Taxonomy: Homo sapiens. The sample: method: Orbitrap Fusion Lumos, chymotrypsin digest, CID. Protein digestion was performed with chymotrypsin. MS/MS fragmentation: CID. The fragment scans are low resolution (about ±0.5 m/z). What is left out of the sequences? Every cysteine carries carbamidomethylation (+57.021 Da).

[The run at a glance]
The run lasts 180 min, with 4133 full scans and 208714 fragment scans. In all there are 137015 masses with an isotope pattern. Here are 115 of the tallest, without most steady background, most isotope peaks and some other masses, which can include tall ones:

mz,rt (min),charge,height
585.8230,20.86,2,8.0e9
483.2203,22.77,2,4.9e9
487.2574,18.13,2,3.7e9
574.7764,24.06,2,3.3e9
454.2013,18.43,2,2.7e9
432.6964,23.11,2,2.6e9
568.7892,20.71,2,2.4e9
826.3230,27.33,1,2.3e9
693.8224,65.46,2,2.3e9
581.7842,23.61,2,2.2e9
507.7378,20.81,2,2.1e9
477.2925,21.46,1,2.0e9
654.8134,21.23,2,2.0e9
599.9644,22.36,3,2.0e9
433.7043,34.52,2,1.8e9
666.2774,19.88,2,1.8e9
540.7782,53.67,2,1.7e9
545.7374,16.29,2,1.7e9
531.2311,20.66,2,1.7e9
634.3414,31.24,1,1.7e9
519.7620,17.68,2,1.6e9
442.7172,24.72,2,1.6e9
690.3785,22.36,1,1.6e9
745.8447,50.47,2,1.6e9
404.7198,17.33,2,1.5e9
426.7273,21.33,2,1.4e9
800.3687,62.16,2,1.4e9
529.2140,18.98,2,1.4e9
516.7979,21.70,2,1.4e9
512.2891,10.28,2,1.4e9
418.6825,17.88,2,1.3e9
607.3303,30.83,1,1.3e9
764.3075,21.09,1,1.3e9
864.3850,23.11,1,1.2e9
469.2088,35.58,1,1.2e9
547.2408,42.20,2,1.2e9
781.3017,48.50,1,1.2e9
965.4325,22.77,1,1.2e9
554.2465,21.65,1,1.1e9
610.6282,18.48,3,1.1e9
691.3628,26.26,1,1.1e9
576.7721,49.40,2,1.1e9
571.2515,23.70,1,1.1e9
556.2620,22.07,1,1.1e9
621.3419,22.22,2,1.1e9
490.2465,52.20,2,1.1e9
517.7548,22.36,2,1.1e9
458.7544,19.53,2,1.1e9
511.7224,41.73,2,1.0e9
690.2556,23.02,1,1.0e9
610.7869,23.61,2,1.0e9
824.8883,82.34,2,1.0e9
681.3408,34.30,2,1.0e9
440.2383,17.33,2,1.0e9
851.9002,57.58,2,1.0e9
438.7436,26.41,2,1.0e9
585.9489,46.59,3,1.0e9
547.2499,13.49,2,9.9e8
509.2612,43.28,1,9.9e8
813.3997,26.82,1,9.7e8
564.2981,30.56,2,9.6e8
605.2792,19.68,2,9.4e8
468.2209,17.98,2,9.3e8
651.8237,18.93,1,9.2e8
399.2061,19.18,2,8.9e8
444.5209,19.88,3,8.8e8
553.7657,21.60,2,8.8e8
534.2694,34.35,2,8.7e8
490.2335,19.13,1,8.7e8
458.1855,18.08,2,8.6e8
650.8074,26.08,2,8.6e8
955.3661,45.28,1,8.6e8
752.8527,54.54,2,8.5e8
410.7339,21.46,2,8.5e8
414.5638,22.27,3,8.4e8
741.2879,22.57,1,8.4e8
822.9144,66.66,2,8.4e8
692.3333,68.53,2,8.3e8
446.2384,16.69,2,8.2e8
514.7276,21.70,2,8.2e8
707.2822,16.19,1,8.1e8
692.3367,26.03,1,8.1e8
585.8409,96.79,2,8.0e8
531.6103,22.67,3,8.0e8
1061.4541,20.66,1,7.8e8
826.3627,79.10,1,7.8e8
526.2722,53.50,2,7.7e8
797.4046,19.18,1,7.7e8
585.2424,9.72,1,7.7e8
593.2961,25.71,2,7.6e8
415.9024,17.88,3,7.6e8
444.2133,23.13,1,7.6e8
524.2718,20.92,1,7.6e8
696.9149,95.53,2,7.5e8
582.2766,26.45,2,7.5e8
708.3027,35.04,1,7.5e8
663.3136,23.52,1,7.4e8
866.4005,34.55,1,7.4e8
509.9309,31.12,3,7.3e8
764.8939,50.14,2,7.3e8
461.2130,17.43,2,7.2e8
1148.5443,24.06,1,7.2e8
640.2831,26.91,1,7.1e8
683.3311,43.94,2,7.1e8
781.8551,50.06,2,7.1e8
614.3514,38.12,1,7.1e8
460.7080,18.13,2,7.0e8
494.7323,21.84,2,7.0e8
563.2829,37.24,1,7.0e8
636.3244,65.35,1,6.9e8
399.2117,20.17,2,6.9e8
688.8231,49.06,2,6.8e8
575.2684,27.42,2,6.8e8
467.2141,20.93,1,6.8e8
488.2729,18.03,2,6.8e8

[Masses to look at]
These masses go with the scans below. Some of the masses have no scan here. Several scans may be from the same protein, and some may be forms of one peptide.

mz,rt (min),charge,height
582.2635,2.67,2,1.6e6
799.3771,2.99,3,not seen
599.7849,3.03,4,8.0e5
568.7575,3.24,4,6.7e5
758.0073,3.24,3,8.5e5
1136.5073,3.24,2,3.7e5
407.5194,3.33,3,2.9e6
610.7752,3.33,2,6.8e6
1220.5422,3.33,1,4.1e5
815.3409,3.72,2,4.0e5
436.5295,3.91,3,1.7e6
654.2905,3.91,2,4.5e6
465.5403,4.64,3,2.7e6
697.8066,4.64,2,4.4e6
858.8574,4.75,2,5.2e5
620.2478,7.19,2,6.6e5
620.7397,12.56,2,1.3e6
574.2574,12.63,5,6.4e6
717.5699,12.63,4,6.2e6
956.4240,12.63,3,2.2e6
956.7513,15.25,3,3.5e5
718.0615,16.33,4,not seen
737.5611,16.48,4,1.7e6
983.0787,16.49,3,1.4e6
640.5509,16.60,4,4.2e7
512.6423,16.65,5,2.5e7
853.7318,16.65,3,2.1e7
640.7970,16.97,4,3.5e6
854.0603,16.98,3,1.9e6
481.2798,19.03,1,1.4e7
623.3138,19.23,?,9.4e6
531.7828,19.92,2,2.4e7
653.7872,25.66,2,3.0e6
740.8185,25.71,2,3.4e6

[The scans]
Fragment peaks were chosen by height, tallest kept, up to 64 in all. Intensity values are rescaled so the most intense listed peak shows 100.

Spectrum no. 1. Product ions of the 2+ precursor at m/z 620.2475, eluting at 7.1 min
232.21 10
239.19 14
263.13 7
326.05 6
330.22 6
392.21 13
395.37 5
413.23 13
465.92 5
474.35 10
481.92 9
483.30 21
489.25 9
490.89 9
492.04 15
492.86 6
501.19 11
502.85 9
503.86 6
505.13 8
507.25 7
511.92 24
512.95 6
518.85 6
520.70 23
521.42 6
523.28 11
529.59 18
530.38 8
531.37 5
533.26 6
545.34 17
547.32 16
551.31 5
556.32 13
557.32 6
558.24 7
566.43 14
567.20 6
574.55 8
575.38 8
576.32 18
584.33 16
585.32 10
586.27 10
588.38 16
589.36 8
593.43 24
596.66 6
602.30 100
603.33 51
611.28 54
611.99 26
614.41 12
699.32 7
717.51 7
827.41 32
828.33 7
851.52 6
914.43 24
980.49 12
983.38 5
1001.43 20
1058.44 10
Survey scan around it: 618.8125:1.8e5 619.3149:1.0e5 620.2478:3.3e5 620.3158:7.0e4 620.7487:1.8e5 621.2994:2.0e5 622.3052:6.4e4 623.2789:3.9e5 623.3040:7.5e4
Best candidate: GQ(+0.98)HGSGSSQSSGY (moderate); GQHGSGSSQ(+0.98)SSGY (very weak)
The fragments leave the site open.
From: Hornerin (HRNR, Q86YZ3) (or a close relative), a common contaminant
Fragments explained for the first candidate: 239.19 (y2), 263.13 (b6++), 326.05 (y3), 413.23 (y4), 507.25 (b6-H2O), 523.28 (y5-H2O), 584.33 (a7), 611.28 (parent-H2O++), 699.32 (b8), 827.41 (b9), 828.33 (b9 13C), 914.43 (b10), 983.38 (b11-H2O), 1001.43 (b11), 1058.44 (b12)

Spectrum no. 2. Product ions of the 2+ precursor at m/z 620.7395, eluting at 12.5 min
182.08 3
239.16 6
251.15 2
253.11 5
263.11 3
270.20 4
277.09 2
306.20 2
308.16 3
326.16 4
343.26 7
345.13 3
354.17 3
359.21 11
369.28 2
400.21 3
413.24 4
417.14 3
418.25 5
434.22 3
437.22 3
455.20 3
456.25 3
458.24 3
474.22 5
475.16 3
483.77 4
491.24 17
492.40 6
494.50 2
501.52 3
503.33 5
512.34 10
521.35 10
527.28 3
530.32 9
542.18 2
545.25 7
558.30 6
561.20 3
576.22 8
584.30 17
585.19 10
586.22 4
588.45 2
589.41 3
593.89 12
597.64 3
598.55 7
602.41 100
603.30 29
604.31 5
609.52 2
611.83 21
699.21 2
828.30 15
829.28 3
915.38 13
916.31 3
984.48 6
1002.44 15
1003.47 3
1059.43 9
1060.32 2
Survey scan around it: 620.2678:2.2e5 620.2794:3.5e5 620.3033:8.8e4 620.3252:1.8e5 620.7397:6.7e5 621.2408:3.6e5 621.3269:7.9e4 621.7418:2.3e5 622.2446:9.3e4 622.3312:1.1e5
Best candidate: GQ(+0.98)HGSGSSQ(+0.98)SSGY (strong)
From: Hornerin (HRNR, Q86YZ3) (or a close relative), a common contaminant
Peaks accounted for: 182.08 (y1), 239.16 (y2), 306.20 (b3-H2O), 308.16 (y3-H2O), 326.16 (y3), 413.24 (y4), 521.35 (b12-H2O++), 530.32 (b12++), 542.18 (y5), 584.30 (a7), 611.83 (parent-H2O++), 828.30 (b9), 829.28 (b9 13C), 915.38 (b10), 916.31 (b10 13C), 984.48 (b11-H2O), 1002.44 (b11), 1003.47 (b11 13C), 1059.43 (b12), 1060.32 (b12 13C)

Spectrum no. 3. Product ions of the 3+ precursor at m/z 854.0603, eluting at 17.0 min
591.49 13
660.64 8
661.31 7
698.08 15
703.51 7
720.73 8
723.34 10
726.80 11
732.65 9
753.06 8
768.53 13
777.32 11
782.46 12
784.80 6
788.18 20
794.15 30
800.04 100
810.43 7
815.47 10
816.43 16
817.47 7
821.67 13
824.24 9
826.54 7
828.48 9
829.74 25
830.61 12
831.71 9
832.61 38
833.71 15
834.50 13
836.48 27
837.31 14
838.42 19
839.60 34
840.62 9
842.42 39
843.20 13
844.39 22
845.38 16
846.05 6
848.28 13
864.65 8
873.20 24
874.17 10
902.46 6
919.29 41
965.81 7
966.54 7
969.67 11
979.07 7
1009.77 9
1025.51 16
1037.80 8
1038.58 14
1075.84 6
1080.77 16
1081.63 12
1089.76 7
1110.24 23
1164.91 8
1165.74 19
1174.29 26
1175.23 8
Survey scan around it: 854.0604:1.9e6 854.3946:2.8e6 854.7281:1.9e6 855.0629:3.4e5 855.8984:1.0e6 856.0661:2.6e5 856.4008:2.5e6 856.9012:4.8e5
Best candidate: GRQGSGSGQSPGHGQ(+0.98)RGSGSRQSPSY (strong)
From: Hornerin (HRNR, Q86YZ3), a common contaminant
Peaks accounted for: 591.49 (y11++), 753.06 (y14++), 768.53 (b16++), 794.15 (b25+++), 815.47 (b9), 824.24 (y7), 848.28 (parent-H2O+++), 902.46 (b10), 965.81 (y19++), 1009.77 (y20++), 1025.51 (y10), 1110.24 (y23++), 1174.29 (y24++)

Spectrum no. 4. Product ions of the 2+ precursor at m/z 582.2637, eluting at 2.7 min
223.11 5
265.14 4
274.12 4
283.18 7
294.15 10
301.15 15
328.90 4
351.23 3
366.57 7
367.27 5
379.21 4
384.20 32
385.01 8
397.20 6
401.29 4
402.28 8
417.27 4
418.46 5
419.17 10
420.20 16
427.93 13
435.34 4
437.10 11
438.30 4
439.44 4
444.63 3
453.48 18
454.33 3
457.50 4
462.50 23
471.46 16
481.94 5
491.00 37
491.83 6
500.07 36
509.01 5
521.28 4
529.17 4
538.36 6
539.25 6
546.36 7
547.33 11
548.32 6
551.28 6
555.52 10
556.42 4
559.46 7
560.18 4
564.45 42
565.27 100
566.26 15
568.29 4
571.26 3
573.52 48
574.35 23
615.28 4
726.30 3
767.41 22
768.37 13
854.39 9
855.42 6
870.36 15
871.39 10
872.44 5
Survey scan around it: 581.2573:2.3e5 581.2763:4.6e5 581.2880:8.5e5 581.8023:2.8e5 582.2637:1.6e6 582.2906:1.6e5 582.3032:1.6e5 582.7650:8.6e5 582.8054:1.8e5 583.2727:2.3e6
Best candidate: RHGSGSGQSSGF (very strong)
From: Hornerin (HRNR, Q86YZ3), a common contaminant
Peaks accounted for: 223.11 (y2), 294.15 (b2), 351.23 (b3), 379.21 (y4-H2O), 384.20 (b8++), 397.20 (y4), 420.20 (b4-H2O), 427.93 (b9++), 471.46 (b10++), 500.07 (b11++), 565.27 (b6-NH3 or y6-NH3), 573.52 (parent-H2O++), 726.30 (y8), 767.41 (b8), 768.37 (b8 13C), 854.39 (b9), 855.42 (b9 13C), 870.36 (y10), 871.39 (y10 13C)

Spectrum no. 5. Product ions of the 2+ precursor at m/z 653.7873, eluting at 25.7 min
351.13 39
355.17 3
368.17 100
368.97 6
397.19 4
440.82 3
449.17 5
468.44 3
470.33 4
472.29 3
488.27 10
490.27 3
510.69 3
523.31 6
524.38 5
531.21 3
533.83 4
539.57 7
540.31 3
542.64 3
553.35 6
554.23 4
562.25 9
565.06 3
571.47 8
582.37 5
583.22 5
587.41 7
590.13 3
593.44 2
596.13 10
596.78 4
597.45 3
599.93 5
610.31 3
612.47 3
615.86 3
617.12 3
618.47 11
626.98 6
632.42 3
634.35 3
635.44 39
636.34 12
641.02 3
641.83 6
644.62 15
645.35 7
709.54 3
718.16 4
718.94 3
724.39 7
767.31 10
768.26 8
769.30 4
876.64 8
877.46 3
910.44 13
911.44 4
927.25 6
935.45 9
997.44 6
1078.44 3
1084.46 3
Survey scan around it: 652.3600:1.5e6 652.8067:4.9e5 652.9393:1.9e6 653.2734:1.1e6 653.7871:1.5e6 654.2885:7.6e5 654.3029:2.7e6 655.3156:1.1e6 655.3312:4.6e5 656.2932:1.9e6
Best candidate: SGQHGSGLGESSGF (very strong)
From: Hornerin (HRNR, Q86YZ3), a common contaminant
Peaks accounted for: 397.19 (y4), 449.17 (b5-H2O), 571.47 (b13++), 583.22 (y6), 644.62 (parent-H2O++), 724.39 (b8), 910.44 (b10), 911.44 (b10 13C), 997.44 (b11), 1084.46 (b12)

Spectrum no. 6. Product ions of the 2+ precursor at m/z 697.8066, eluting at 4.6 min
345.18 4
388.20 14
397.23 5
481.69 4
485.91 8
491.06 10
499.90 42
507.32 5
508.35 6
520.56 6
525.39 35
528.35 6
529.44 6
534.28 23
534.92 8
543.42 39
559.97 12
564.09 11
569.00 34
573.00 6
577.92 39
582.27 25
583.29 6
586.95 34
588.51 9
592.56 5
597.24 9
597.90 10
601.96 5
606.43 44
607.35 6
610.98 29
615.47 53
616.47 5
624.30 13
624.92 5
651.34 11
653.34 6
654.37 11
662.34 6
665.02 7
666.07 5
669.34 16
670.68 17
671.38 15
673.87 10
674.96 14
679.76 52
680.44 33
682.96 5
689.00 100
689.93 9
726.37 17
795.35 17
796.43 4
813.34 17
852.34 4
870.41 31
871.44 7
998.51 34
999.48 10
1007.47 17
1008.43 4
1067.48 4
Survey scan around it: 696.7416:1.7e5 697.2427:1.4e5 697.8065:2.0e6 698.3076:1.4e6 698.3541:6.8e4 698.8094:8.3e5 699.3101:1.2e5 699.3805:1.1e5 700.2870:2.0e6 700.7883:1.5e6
Against scan 4, the neutral mass is about 231.09 Da heavier. Recurring here: that scan's y4 and y10. Shifted by that mass, divided by the ion's charge: that scan's b8 to 998.51 (b11 here), b8++ to 499.90 (b11++ here), b9++ to 543.42 (b12++ here), b10++ to 586.95 (b13++ here), b11++ to 615.47 (b14++ here).
Best candidate: SSGRHGSGSGQSSGF (very strong)
From: Hornerin (HRNR, Q86YZ3), a common contaminant
Peaks accounted for: 388.20 (b4), 397.23 (y4), 499.90 (b11++), 525.39 (b5 or y5), 543.42 (b12++), 582.27 (y6 or b6), 586.95 (b13++), 610.98 (y13++), 615.47 (b14++), 651.34 (b7-H2O or y7-H2O), 654.37 (y14++), 669.34 (y7 or b7), 689.00 (parent-H2O++), 726.37 (y8 or b8), 795.35 (b9-H2O or y9-H2O), 813.34 (y9), 870.41 (y10), 871.44 (y10 13C), 998.51 (b11), 999.48 (b11 13C), 1007.47 (y11), 1008.43 (y11 13C), 1067.48 (b12-H2O)

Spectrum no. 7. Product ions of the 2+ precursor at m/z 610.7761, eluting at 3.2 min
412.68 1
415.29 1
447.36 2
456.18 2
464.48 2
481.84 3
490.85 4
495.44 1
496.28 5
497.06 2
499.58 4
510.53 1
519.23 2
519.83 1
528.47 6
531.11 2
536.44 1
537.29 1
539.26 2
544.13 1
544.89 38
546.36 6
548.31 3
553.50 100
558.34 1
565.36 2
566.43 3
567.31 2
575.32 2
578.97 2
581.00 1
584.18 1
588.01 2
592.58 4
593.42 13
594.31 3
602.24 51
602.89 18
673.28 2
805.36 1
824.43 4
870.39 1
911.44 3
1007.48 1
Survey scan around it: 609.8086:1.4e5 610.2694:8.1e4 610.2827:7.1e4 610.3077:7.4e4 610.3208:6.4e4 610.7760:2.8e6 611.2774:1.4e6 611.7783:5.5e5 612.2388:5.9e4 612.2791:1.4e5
Best candidate: GRHGSGSGQSSGF (strong)
From: Hornerin (HRNR, Q86YZ3), a common contaminant
Peaks accounted for: 602.24 (parent-H2O++), 824.43 (b9), 911.44 (b10)

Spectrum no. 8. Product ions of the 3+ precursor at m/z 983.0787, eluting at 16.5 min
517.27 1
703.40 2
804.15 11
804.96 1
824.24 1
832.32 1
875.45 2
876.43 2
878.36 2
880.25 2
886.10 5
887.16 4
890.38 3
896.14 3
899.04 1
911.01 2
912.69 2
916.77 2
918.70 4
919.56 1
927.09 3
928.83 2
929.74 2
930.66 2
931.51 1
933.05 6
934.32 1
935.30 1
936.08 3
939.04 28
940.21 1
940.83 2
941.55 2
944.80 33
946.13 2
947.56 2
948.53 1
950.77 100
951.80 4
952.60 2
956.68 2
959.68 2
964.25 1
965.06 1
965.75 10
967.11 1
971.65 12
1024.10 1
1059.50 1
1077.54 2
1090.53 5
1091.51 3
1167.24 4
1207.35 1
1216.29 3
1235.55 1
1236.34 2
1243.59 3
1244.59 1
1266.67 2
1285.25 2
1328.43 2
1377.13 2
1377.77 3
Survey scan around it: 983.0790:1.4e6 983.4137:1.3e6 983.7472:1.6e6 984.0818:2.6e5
Best candidate: GHGQHGSGSGQSPS(+79.97)PSRGRHGSGSGQSSSY (weak); GHGQHGSGSGQS(+79.97)PSPSRGRHGSGSGQSSSY (very weak); GHGQHGS(+79.97)GSGQSPSPSRGRHGSGSGQSSSY (very weak); GHGQHGSGS(+79.97)GQSPSPSRGRHGSGSGQSSSY (very weak)
The fragments leave the site open.
From: Hornerin (HRNR, Q86YZ3), a common contaminant, if the peptide is right
Fragments explained for the first candidate: 804.15 (y16++), 936.08 (y18++), 939.04 (b19-H2O++), 950.77 (parent-H3PO4+++), 1167.24 (y25-H3PO4++), 1216.29 (y25++), 1243.59 (b14-H3PO4), 1244.59 (b14-H3PO4 13C), 1328.43 (y28-H3PO4++)

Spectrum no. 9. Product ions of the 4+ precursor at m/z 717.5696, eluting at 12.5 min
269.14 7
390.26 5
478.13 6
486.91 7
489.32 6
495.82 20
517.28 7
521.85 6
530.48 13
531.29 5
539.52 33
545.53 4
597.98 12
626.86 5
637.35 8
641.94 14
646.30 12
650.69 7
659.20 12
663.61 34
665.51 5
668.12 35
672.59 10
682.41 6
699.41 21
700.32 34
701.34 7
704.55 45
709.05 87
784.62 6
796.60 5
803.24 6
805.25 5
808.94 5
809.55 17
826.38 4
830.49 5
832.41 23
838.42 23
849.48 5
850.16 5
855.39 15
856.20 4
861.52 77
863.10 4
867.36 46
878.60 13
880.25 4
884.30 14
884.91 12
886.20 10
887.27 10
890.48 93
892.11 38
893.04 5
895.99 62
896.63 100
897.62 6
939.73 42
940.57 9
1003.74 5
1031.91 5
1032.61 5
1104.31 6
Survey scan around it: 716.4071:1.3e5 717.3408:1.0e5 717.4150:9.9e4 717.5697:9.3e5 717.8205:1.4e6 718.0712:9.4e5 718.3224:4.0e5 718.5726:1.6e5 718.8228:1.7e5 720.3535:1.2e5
Best candidate: GHGQHGSGSGQSPSPSRGRHGSGSGQSSSY (strong)
From: Hornerin (HRNR, Q86YZ3), a common contaminant
Peaks accounted for: 269.14 (y2), 495.82 (b11++), 517.28 (b5), 539.52 (b12++), 597.98 (y18+++), 699.41 (b22+++), 700.32 (b8-H2O), 805.25 (b9), 838.42 (y17-H2O++ or b27+++), 867.36 (b28+++), 892.11 (y28+++), 895.99 (y18++), 939.73 (y19++), 1003.74 (y20++), 1031.91 (y21++)

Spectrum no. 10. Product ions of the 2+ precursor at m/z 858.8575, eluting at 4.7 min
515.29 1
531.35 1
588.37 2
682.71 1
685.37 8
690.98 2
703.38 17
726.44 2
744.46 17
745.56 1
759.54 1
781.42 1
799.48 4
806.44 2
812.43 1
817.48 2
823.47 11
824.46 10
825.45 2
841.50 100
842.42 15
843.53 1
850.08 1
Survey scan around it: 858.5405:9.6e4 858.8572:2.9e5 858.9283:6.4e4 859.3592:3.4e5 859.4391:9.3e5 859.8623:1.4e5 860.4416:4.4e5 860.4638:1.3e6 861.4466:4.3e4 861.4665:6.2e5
Best candidate: SSRSEQHGSSSGSSSSY (weak)
From: Hornerin (HRNR, Q86YZ3), a common contaminant, if the peptide is right
Peaks accounted for: nothing assigned

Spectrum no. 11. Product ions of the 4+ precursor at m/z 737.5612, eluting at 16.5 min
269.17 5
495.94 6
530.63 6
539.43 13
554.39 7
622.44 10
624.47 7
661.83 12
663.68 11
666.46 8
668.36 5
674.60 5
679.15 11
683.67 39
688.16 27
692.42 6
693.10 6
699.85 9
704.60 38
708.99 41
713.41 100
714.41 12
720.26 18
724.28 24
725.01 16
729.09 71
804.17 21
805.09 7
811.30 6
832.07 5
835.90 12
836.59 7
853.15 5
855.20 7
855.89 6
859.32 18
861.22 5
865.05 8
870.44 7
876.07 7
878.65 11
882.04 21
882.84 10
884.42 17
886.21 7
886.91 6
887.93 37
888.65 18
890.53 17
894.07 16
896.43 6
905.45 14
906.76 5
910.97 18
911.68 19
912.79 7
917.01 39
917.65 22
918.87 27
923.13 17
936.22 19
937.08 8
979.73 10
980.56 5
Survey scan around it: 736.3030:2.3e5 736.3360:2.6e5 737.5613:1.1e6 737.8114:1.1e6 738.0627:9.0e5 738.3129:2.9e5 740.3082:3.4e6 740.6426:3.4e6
Compared with scan 9, the neutral mass is about 79.97 Da heavier. Shared peaks include scan 9's b11++, b12++ and y2. Shifted by that mass, divided by the ion's charge: that scan's y18++ to 936.22, y19++ to 979.73.
Best candidate: GHGQHGSGSGQSPS(+79.97)PSRGRHGSGSGQSSSY (weak); GHGQHGSGSGQS(+79.97)PSPSRGRHGSGSGQSSSY (very weak); GHGQHGSGSGQSPSPSRGRHGSGSGQSSSY(+79.97) (very weak)
The fragments leave the site open.
From: Hornerin (HRNR, Q86YZ3), a common contaminant, if the peptide is right
Fragments explained for the first candidate: 269.17 (y2), 495.94 (b11++), 539.43 (b12++), 622.44 (b14-H3PO4++), 713.41 (parent-H3PO4++++), 804.17 (y16++), 835.90 (b26+++), 859.32 (y9), 865.05 (b27+++), 886.91 (y18-H3PO4++), 936.22 (y18++), 979.73 (y19++)

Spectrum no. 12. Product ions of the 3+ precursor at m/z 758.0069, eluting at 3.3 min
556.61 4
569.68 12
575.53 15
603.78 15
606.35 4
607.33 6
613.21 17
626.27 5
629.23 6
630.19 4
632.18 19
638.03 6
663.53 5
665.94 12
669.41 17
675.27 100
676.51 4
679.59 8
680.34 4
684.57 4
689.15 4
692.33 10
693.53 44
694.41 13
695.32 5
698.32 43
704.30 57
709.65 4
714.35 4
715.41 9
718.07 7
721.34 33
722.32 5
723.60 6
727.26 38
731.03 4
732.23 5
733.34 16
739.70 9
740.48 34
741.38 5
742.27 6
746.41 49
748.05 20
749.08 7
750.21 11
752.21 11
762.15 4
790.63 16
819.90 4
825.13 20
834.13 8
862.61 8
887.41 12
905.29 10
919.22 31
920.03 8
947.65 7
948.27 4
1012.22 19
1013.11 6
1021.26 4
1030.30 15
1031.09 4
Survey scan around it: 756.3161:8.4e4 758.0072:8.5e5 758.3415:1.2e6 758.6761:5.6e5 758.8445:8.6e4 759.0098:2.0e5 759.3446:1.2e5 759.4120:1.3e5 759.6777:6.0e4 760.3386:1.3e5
Best candidate: GRHGSGSGRSSSSGQHGSGLGESSG (strong)
From: Hornerin (HRNR, Q86YZ3), a common contaminant
Peaks accounted for: 575.53 (b19+++), 606.35 (y7), 613.21 (b20+++), 632.18 (b21+++), 675.27 (b22+++ or y8-H2O), 693.53 (b15++ or y8), 704.30 (b23+++), 750.21 (y9), 752.21 (parent-H2O+++), 790.63 (b17++), 834.13 (b18++), 862.61 (b19++), 887.41 (y10), 919.22 (b20++), 1012.22 (b22++), 1030.30 (y23++)

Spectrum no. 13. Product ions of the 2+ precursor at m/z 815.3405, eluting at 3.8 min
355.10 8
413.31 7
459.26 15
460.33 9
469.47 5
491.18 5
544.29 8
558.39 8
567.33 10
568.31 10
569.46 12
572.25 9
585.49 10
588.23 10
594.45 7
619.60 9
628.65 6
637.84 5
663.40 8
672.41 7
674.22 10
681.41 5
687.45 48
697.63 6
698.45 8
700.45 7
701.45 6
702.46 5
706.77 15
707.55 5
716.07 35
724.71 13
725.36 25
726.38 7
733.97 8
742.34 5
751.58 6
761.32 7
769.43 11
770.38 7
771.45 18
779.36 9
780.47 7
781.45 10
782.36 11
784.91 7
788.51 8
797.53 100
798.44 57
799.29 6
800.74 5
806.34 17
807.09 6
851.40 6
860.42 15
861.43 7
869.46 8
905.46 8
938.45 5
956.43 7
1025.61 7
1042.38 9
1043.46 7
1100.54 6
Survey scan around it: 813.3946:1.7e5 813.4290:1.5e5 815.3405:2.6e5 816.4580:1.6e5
Best candidate: SRSEQHGSSSGSSSSY (very strong)
From: Hornerin (HRNR, Q86YZ3), a common contaminant
Peaks accounted for: 588.23 (b5), 674.22 (y7), 725.36 (b6), 726.38 (b6 13C), 761.32 (y8), 782.36 (b7), 806.34 (parent-H2O++), 851.40 (b8-H2O), 869.46 (b8), 905.46 (y10), 938.45 (b9-H2O), 956.43 (b9), 1042.38 (y11), 1043.46 (b10), 1100.54 (b11)

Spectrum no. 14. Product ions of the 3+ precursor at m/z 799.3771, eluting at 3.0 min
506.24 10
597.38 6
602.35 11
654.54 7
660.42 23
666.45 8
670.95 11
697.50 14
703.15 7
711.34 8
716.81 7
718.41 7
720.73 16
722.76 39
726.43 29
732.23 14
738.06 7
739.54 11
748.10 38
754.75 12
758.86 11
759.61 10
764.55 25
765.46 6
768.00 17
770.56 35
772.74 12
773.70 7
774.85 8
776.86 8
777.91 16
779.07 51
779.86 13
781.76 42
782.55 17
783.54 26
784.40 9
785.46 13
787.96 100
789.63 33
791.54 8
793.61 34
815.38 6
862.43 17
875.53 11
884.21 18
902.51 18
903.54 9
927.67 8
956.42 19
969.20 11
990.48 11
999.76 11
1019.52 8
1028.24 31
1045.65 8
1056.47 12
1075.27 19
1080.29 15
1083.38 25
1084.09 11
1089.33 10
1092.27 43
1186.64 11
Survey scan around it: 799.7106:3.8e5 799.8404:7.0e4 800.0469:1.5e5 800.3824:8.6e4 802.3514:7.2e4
Relative to scan 3, this peptide measures about 164.05 Da lighter. Shared peaks include scan 3's b9 and b10. Shifted by that mass, divided by the ion's charge: scan 3's y14++ to 670.95 (y13++ here), y19++ to 884.21 (y18++ here), y20++ to 927.67 (y19++ here), y23++ to 1028.24 (y22++ here), y24++ to 1092.27 (y23++ here).
Best candidate: GRQGSGSGQSPGHGQRGSGSRQSPS (very strong)
From: Hornerin (HRNR, Q86YZ3), a common contaminant
Peaks accounted for: 597.38 (b13++), 602.35 (y12++ or a7), 670.95 (y13++), 703.15 (b22+++), 718.41 (y7), 748.10 (y15++), 768.00 (b16++), 791.54 (y16++), 793.61 (parent-H2O+++), 815.38 (b9), 862.43 (y9), 884.21 (y18++), 902.51 (b10), 903.54 (b10 13C), 927.67 (y19++), 956.42 (y20++), 999.76 (y21++), 1028.24 (y22++), 1056.47 (b12), 1092.27 (y23++)

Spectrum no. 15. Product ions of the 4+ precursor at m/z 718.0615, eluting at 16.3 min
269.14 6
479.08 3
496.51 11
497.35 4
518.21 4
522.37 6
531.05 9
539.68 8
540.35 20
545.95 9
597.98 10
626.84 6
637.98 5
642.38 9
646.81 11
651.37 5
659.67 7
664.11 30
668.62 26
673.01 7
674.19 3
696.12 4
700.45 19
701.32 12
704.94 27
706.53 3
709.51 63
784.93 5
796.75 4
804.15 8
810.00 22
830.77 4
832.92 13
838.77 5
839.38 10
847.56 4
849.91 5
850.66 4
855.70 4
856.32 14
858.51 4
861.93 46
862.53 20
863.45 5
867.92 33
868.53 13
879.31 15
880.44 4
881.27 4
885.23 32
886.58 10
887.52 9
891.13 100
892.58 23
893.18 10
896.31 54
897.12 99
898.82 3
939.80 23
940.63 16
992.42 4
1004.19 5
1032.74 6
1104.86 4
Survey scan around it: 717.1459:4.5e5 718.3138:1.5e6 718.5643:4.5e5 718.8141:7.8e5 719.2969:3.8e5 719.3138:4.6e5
Best candidate: GHGQ(+0.98)HGSGSGQSPSPSRGRHGSGSGQ(+0.98)SSSY (weak); GHGQ(+0.98)HGSGSGQ(+0.98)SPSPSRGRHGSGSGQSSSY (very weak); GHGQHGSGSGQ(+0.98)SPSPSRGRHGSGSGQ(+0.98)SSSY (very weak)
The fragments leave the site open.
From: Hornerin (HRNR, Q86YZ3), a common contaminant
Fragments explained for the first candidate: 269.14 (y2), 496.51 (b11++), 518.21 (b5), 539.68 (b12++), 597.98 (y18+++), 810.00 (b26+++), 867.92 (b28+++), 892.58 (y28+++), 896.31 (y18++), 939.80 (y19++), 1004.19 (y20++), 1032.74 (y21++)

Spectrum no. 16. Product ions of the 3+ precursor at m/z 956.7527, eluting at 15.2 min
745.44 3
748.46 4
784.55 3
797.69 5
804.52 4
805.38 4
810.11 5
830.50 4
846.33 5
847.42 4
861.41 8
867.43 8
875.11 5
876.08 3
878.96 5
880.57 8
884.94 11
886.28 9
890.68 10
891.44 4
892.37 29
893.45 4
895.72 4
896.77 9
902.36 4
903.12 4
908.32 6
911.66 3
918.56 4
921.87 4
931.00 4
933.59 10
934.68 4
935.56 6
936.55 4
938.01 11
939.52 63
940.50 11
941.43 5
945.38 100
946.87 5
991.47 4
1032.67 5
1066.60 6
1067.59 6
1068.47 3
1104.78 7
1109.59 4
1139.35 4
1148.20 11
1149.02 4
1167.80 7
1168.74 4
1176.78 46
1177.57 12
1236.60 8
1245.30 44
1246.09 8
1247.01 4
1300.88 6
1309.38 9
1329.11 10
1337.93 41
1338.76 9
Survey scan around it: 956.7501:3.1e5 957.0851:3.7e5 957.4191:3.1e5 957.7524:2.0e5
Compared with scan 9, this peptide measures about 0.99 Da heavier. Recurring here: scan 9's b9, y19++ and y28+++.
Best candidate: GHGQHGSGSGQ(+0.98)SPSPSRGRHGSGSGQSSSY (moderate); GHGQHGSGSGQSPSPSRGRHGSGSGQ(+0.98)SSSY (very weak)
The fragments leave the site open.
From: Hornerin (HRNR, Q86YZ3), a common contaminant
Fragments explained for the first candidate: 805.38 (b9), 892.37 (y28+++), 896.77 (b29+++), 938.01 (y29+++), 939.52 (y19++), 991.47 (b11), 1148.20 (y24++), 1176.78 (y25++), 1245.30 (y26++), 1309.38 (y27++), 1337.93 (y28++)

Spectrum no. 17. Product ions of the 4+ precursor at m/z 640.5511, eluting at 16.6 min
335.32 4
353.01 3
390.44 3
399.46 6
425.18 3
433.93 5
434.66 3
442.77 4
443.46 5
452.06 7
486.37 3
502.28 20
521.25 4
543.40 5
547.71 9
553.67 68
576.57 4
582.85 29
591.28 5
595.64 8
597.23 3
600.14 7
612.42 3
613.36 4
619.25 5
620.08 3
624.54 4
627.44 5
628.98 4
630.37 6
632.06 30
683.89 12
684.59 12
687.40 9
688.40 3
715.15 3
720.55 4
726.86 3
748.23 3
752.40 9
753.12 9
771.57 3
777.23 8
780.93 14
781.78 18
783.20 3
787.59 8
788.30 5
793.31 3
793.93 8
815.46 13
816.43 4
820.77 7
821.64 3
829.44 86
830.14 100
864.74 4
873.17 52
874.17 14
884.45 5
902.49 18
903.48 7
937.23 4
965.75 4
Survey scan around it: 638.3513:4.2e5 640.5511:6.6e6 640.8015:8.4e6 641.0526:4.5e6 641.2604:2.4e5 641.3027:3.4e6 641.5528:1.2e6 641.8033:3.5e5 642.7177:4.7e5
Against scan 14, this peptide measures about 163.07 Da heavier. Shared peaks include scan 14's b9 and b10. Shifted by that mass, divided by the ion's charge: that scan's y13++ to 752.40 (y14++ here), y15++ to 829.44 (y16++ here), y16++ to 873.17 (y17++ here).
Best candidate: GRQGSGSGQSPGHGQRGSGSRQSPSY (strong)
From: Hornerin (HRNR, Q86YZ3), a common contaminant
Peaks accounted for: 486.37 (b5), 502.28 (y14+++), 543.40 (b6), 553.67 (y16+++), 630.37 (b7), 683.89 (y13++), 687.40 (b8), 688.40 (b8 13C), 752.40 (y14++), 780.93 (y15++), 815.46 (b9), 816.43 (b9 13C), 829.44 (y16++), 873.17 (y17++), 902.49 (b10), 903.48 (b10 13C)

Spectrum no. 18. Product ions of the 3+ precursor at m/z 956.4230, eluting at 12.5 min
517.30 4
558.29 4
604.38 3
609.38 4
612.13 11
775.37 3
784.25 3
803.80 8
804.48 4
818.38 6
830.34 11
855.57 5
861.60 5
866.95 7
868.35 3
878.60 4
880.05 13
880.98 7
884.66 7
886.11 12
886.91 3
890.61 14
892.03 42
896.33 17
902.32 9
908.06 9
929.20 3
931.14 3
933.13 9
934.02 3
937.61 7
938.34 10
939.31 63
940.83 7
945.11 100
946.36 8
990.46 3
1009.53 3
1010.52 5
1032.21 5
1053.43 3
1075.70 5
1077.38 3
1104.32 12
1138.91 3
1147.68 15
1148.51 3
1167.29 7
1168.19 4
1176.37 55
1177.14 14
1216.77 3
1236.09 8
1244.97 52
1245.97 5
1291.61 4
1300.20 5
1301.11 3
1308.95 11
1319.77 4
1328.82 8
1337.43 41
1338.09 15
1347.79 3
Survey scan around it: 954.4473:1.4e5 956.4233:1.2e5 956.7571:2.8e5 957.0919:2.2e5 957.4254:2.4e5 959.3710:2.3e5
The same neutral mass as scan 9, in a different charge state and at about the same time. Shared peaks include that scan's b5, y19++, y21++ and y28+++.
Best candidate: GHGQHGSGSGQSPSPSRGRHGSGSGQSSSY (strong)
From: Hornerin (HRNR, Q86YZ3), a common contaminant
Peaks accounted for: 517.30 (b5), 803.80 (y16++), 830.34 (b18++ or y26+++), 892.03 (y28+++), 896.33 (y18++ or b29+++), 908.06 (b19++), 939.31 (y19++), 990.46 (b11), 1032.21 (y21++), 1053.43 (y11), 1075.70 (y22++), 1077.38 (b12), 1104.32 (y23++), 1147.68 (y24++), 1176.37 (y25++), 1244.97 (y26++), 1308.95 (y27++), 1337.43 (y28++)

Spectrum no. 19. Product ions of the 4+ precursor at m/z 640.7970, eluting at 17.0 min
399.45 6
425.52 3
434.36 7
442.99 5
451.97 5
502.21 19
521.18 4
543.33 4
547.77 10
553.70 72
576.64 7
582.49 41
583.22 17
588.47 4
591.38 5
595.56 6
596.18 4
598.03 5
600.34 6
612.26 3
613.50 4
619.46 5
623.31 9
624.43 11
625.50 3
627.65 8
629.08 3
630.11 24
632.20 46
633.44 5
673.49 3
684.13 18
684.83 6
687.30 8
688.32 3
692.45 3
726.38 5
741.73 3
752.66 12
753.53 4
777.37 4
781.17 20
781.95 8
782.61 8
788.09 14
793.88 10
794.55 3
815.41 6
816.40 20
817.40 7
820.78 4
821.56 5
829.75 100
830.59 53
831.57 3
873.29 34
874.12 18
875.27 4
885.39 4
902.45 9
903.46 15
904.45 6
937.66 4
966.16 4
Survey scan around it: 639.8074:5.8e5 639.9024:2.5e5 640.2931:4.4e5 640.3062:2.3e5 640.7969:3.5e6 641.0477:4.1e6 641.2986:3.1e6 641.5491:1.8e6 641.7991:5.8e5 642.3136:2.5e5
The same neutral mass as scan 3, at another charge and at about the same time. Shared peaks include scan 3's b9, b10, b25+++ and y14++.
Best candidate: GRQGSGSGQSPGHGQ(+0.98)RGSGSRQSPSY (weak); GRQGSGSGQSPGHGQRGSGSRQ(+0.98)SPSY (very weak); GRQGSGSGQ(+0.98)SPGHGQRGSGSRQSPSY (very weak)
The fragments leave the site open.
From: Hornerin (HRNR, Q86YZ3), a common contaminant
Fragments explained for the first candidate: 543.33 (b6), 553.70 (y16+++), 630.11 (b7), 684.13 (y13++), 687.30 (b8), 688.32 (b8 13C), 752.66 (y14++), 781.17 (y15++), 793.88 (b25+++), 815.41 (b9), 829.75 (y16++), 873.29 (y17++), 902.45 (b10), 903.46 (b20-H2O++)

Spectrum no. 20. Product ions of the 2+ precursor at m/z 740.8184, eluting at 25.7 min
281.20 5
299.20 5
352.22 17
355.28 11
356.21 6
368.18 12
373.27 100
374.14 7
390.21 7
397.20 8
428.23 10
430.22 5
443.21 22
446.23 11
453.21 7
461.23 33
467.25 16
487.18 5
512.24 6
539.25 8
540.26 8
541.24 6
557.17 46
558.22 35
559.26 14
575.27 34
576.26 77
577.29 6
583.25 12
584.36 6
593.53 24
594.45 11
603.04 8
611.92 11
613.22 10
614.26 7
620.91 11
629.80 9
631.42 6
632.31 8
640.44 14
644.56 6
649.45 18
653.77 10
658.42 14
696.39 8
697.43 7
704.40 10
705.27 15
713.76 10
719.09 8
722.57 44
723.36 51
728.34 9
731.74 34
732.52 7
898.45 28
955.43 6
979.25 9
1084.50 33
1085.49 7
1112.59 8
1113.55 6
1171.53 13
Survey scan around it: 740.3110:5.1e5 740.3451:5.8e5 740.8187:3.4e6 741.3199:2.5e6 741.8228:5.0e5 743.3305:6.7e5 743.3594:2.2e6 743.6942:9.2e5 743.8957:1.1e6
Relative to scan 5, this peptide measures about 174.06 Da heavier. The peaks in common include scan 5's y4 and y6. Moved by the same mass, divided by the ion's charge: scan 5's b8 to 898.45 (b10 here), b10 to 1084.50 (b12 here), b11 to 1171.53 (b13 here), b13++ to 658.42 (b15++ here).
Best candidate: SSSGQHGSGLGESSGF (very strong)
From: Hornerin (HRNR, Q86YZ3), a common contaminant
Peaks accounted for: 397.20 (y4), 430.22 (b5-NH3), 583.25 (y6), 613.22 (a7), 629.80 (b14++), 653.77 (y14++), 658.42 (b15++), 696.39 (y7), 728.34 (b8), 731.74 (parent-H2O++), 898.45 (b10), 955.43 (b11), 1084.50 (b12), 1085.49 (b12 13C), 1171.53 (b13)

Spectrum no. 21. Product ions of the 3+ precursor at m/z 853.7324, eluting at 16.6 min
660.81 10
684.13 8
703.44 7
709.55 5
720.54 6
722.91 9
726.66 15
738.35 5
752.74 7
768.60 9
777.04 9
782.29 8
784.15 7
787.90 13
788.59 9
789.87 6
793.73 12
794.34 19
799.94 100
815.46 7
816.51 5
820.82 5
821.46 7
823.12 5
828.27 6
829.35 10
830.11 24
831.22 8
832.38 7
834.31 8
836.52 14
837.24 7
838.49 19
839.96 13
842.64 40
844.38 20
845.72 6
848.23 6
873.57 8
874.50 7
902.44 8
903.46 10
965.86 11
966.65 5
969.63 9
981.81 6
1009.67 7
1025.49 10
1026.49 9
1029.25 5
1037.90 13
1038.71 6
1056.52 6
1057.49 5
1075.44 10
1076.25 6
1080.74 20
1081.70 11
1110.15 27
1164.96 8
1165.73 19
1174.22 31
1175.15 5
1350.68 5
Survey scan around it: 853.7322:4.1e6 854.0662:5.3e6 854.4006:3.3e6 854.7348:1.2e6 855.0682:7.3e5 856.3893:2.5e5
The same neutral mass as scan 17, at another charge and at about the same time. Shared peaks include that scan's b9, b10 and y16++.
Best candidate: GRQGSGSGQSPGHGQRGSGSRQSPSY (strong)
From: Hornerin (HRNR, Q86YZ3), a common contaminant
Peaks accounted for: 815.46 (b9), 829.35 (y16++), 839.96 (b18++), 902.44 (b10), 965.86 (y19++), 1025.49 (y10), 1037.90 (y21++), 1056.52 (b12)

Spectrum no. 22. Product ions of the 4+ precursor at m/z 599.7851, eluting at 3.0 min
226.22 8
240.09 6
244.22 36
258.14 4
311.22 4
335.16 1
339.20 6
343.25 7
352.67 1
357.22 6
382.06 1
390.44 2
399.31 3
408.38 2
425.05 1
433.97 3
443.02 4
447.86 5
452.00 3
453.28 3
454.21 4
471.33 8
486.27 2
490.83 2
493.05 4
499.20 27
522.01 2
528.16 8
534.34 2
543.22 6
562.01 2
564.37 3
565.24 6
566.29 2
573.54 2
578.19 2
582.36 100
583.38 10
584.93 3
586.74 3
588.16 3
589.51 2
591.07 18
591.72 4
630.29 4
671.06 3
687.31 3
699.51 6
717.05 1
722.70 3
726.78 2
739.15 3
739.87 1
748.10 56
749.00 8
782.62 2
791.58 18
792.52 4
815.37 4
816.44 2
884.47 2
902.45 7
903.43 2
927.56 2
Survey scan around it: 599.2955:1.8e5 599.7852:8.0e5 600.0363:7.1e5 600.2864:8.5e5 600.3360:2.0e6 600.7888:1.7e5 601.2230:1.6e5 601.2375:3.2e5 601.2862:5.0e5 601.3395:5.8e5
The same neutral mass as scan 14, in a different charge state and at about the same time. The peaks in common include that scan's b9, b10, y13++, y15++, y16++ and y19++.
Best candidate: GRQGSGSGQSPGHGQRGSGSRQSPS (strong)
From: Hornerin (HRNR, Q86YZ3), a common contaminant
Peaks accounted for: 399.31 (b4), 499.20 (y15+++), 543.22 (b6), 630.29 (b7), 671.06 (y13++), 687.31 (b8), 699.51 (y14++), 748.10 (y15++), 791.58 (y16++), 815.37 (b9), 816.44 (b9 13C), 902.45 (b10), 903.43 (b10 13C), 927.56 (y19++)

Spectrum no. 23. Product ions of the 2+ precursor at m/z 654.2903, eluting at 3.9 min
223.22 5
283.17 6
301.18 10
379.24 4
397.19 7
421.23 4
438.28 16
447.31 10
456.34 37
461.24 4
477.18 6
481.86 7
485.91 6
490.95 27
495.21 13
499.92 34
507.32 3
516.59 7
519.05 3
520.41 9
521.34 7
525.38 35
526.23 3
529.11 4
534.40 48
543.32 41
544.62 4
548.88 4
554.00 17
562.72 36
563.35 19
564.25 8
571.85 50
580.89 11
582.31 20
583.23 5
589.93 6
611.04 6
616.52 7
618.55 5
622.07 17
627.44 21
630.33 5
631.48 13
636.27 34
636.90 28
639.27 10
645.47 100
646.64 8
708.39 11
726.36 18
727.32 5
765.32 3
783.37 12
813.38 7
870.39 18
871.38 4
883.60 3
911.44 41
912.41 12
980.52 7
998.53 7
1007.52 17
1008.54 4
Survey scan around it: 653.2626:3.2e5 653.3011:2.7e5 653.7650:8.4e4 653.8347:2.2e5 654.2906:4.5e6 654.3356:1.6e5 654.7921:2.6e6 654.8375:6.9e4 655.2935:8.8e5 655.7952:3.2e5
Relative to scan 6, this peptide measures about 87.03 Da lighter. Shared peaks include that scan's y4, y9, y10 and y11. Moved by the same mass, divided by the ion's charge: scan 6's b4 to 301.18 (b3 here), b11 to 911.44 (b10 here), b11++ to 456.34 (b10++ here), b12++ to 499.92 (b11++ here), b13++ to 543.32 (b12++ here).
Best candidate: SGRHGSGSGQSSGF (very strong)
From: Hornerin (HRNR, Q86YZ3), a common contaminant
Peaks accounted for: 223.22 (y2), 283.17 (b3-H2O), 301.18 (b3), 379.24 (y4-H2O), 397.19 (y4), 421.23 (b4-NH3), 438.28 (b4), 456.34 (b10++), 477.18 (b5-H2O), 495.21 (b5), 499.92 (b11++), 507.32 (y5-H2O), 525.38 (y5), 526.23 (y5 13C), 543.32 (b12++), 571.85 (b13++), 582.31 (y6 or b6), 639.27 (b7), 645.47 (parent-H2O++), 708.39 (b8-H2O), 726.36 (y8 or b8), 765.32 (b9-H2O), 783.37 (b9), 813.38 (y9), 870.39 (y10), 871.38 (y10 13C), 911.44 (b10), 912.41 (b10 13C), 980.52 (b11-H2O), 998.53 (b11), 1007.52 (y11), 1008.54 (y11 13C)

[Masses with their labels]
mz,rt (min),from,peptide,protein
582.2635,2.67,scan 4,RHGSGSGQSSGF,"HRNR, a contaminant"
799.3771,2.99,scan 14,GRQGSGSGQSPGHGQRGSGSRQSPS,"HRNR, a contaminant"
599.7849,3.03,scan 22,GRQGSGSGQSPGHGQRGSGSRQSPS,"HRNR, a contaminant"
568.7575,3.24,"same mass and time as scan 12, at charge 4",GRHGSGSGRSSSSGQHGSGLGESSG,"HRNR, a contaminant"
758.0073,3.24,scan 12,GRHGSGSGRSSSSGQHGSGLGESSG,"HRNR, a contaminant"
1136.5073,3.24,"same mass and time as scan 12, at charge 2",GRHGSGSGRSSSSGQHGSGLGESSG,"HRNR, a contaminant"
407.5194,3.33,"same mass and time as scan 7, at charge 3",GRHGSGSGQSSGF,"HRNR, a contaminant"
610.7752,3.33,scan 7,GRHGSGSGQSSGF,"HRNR, a contaminant"
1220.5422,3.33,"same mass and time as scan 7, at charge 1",GRHGSGSGQSSGF,"HRNR, a contaminant"
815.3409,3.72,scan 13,SRSEQHGSSSGSSSSY,"HRNR, a contaminant"
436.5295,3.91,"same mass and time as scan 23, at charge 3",SGRHGSGSGQSSGF,"HRNR, a contaminant"
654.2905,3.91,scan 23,SGRHGSGSGQSSGF,"HRNR, a contaminant"
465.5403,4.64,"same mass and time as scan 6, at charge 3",SSGRHGSGSGQSSGF,"HRNR, a contaminant"
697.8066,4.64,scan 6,SSGRHGSGSGQSSGF,"HRNR, a contaminant"
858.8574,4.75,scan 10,SSRSEQHGSSSGSSSSY (only a guess),"HRNR, a contaminant, if the peptide is right"
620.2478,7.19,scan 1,GQ(+0.98)HGSGSSQSSGY (site uncertain),"HRNR (or a close relative), a contaminant"
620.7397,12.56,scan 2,GQ(+0.98)HGSGSSQ(+0.98)SSGY,"HRNR (or a close relative), a contaminant"
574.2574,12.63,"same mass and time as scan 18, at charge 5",GHGQHGSGSGQSPSPSRGRHGSGSGQSSSY,"HRNR, a contaminant"
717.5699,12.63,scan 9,GHGQHGSGSGQSPSPSRGRHGSGSGQSSSY,"HRNR, a contaminant"
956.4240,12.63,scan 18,GHGQHGSGSGQSPSPSRGRHGSGSGQSSSY,"HRNR, a contaminant"
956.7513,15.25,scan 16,GHGQHGSGSGQ(+0.98)SPSPSRGRHGSGSGQSSSY (site uncertain),"HRNR, a contaminant"
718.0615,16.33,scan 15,GHGQ(+0.98)HGSGSGQSPSPSRGRHGSGSGQ(+0.98)SSSY (site uncertain),"HRNR, a contaminant"
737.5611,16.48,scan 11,GHGQHGSGSGQSPS(+79.97)PSRGRHGSGSGQSSSY (uncertain),"HRNR, a contaminant, if the peptide is right"
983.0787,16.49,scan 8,GHGQHGSGSGQSPS(+79.97)PSRGRHGSGSGQSSSY (uncertain),"HRNR, a contaminant, if the peptide is right"
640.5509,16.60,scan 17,GRQGSGSGQSPGHGQRGSGSRQSPSY,"HRNR, a contaminant"
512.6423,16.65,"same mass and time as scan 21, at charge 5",GRQGSGSGQSPGHGQRGSGSRQSPSY,"HRNR, a contaminant"
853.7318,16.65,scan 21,GRQGSGSGQSPGHGQRGSGSRQSPSY,"HRNR, a contaminant"
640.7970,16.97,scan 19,GRQGSGSGQSPGHGQ(+0.98)RGSGSRQSPSY (site uncertain),"HRNR, a contaminant"
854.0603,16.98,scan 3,GRQGSGSGQSPGHGQ(+0.98)RGSGSRQSPSY,"HRNR, a contaminant"
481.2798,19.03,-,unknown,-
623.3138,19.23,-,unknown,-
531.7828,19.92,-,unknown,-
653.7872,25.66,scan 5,SGQHGSGLGESSGF,"HRNR, a contaminant"
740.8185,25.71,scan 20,SSSGQHGSGLGESSGF,"HRNR, a contaminant"

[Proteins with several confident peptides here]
- Scans 1, 2, 3, 4, 5, 6, 7, 9, 12, 13, 14, 15, 16, 17, 18, 19, 20, 21, 22 and 23: 12 peptides of Hornerin (HRNR, Q86YZ3), a common contaminant. These scans cover residues 918-932, 968-983, 995-1024 and 1103-1167 of its 2850 residues. 1 of the peptides could also come from a close relative. Scans 8, 10 and 11 may belong here too.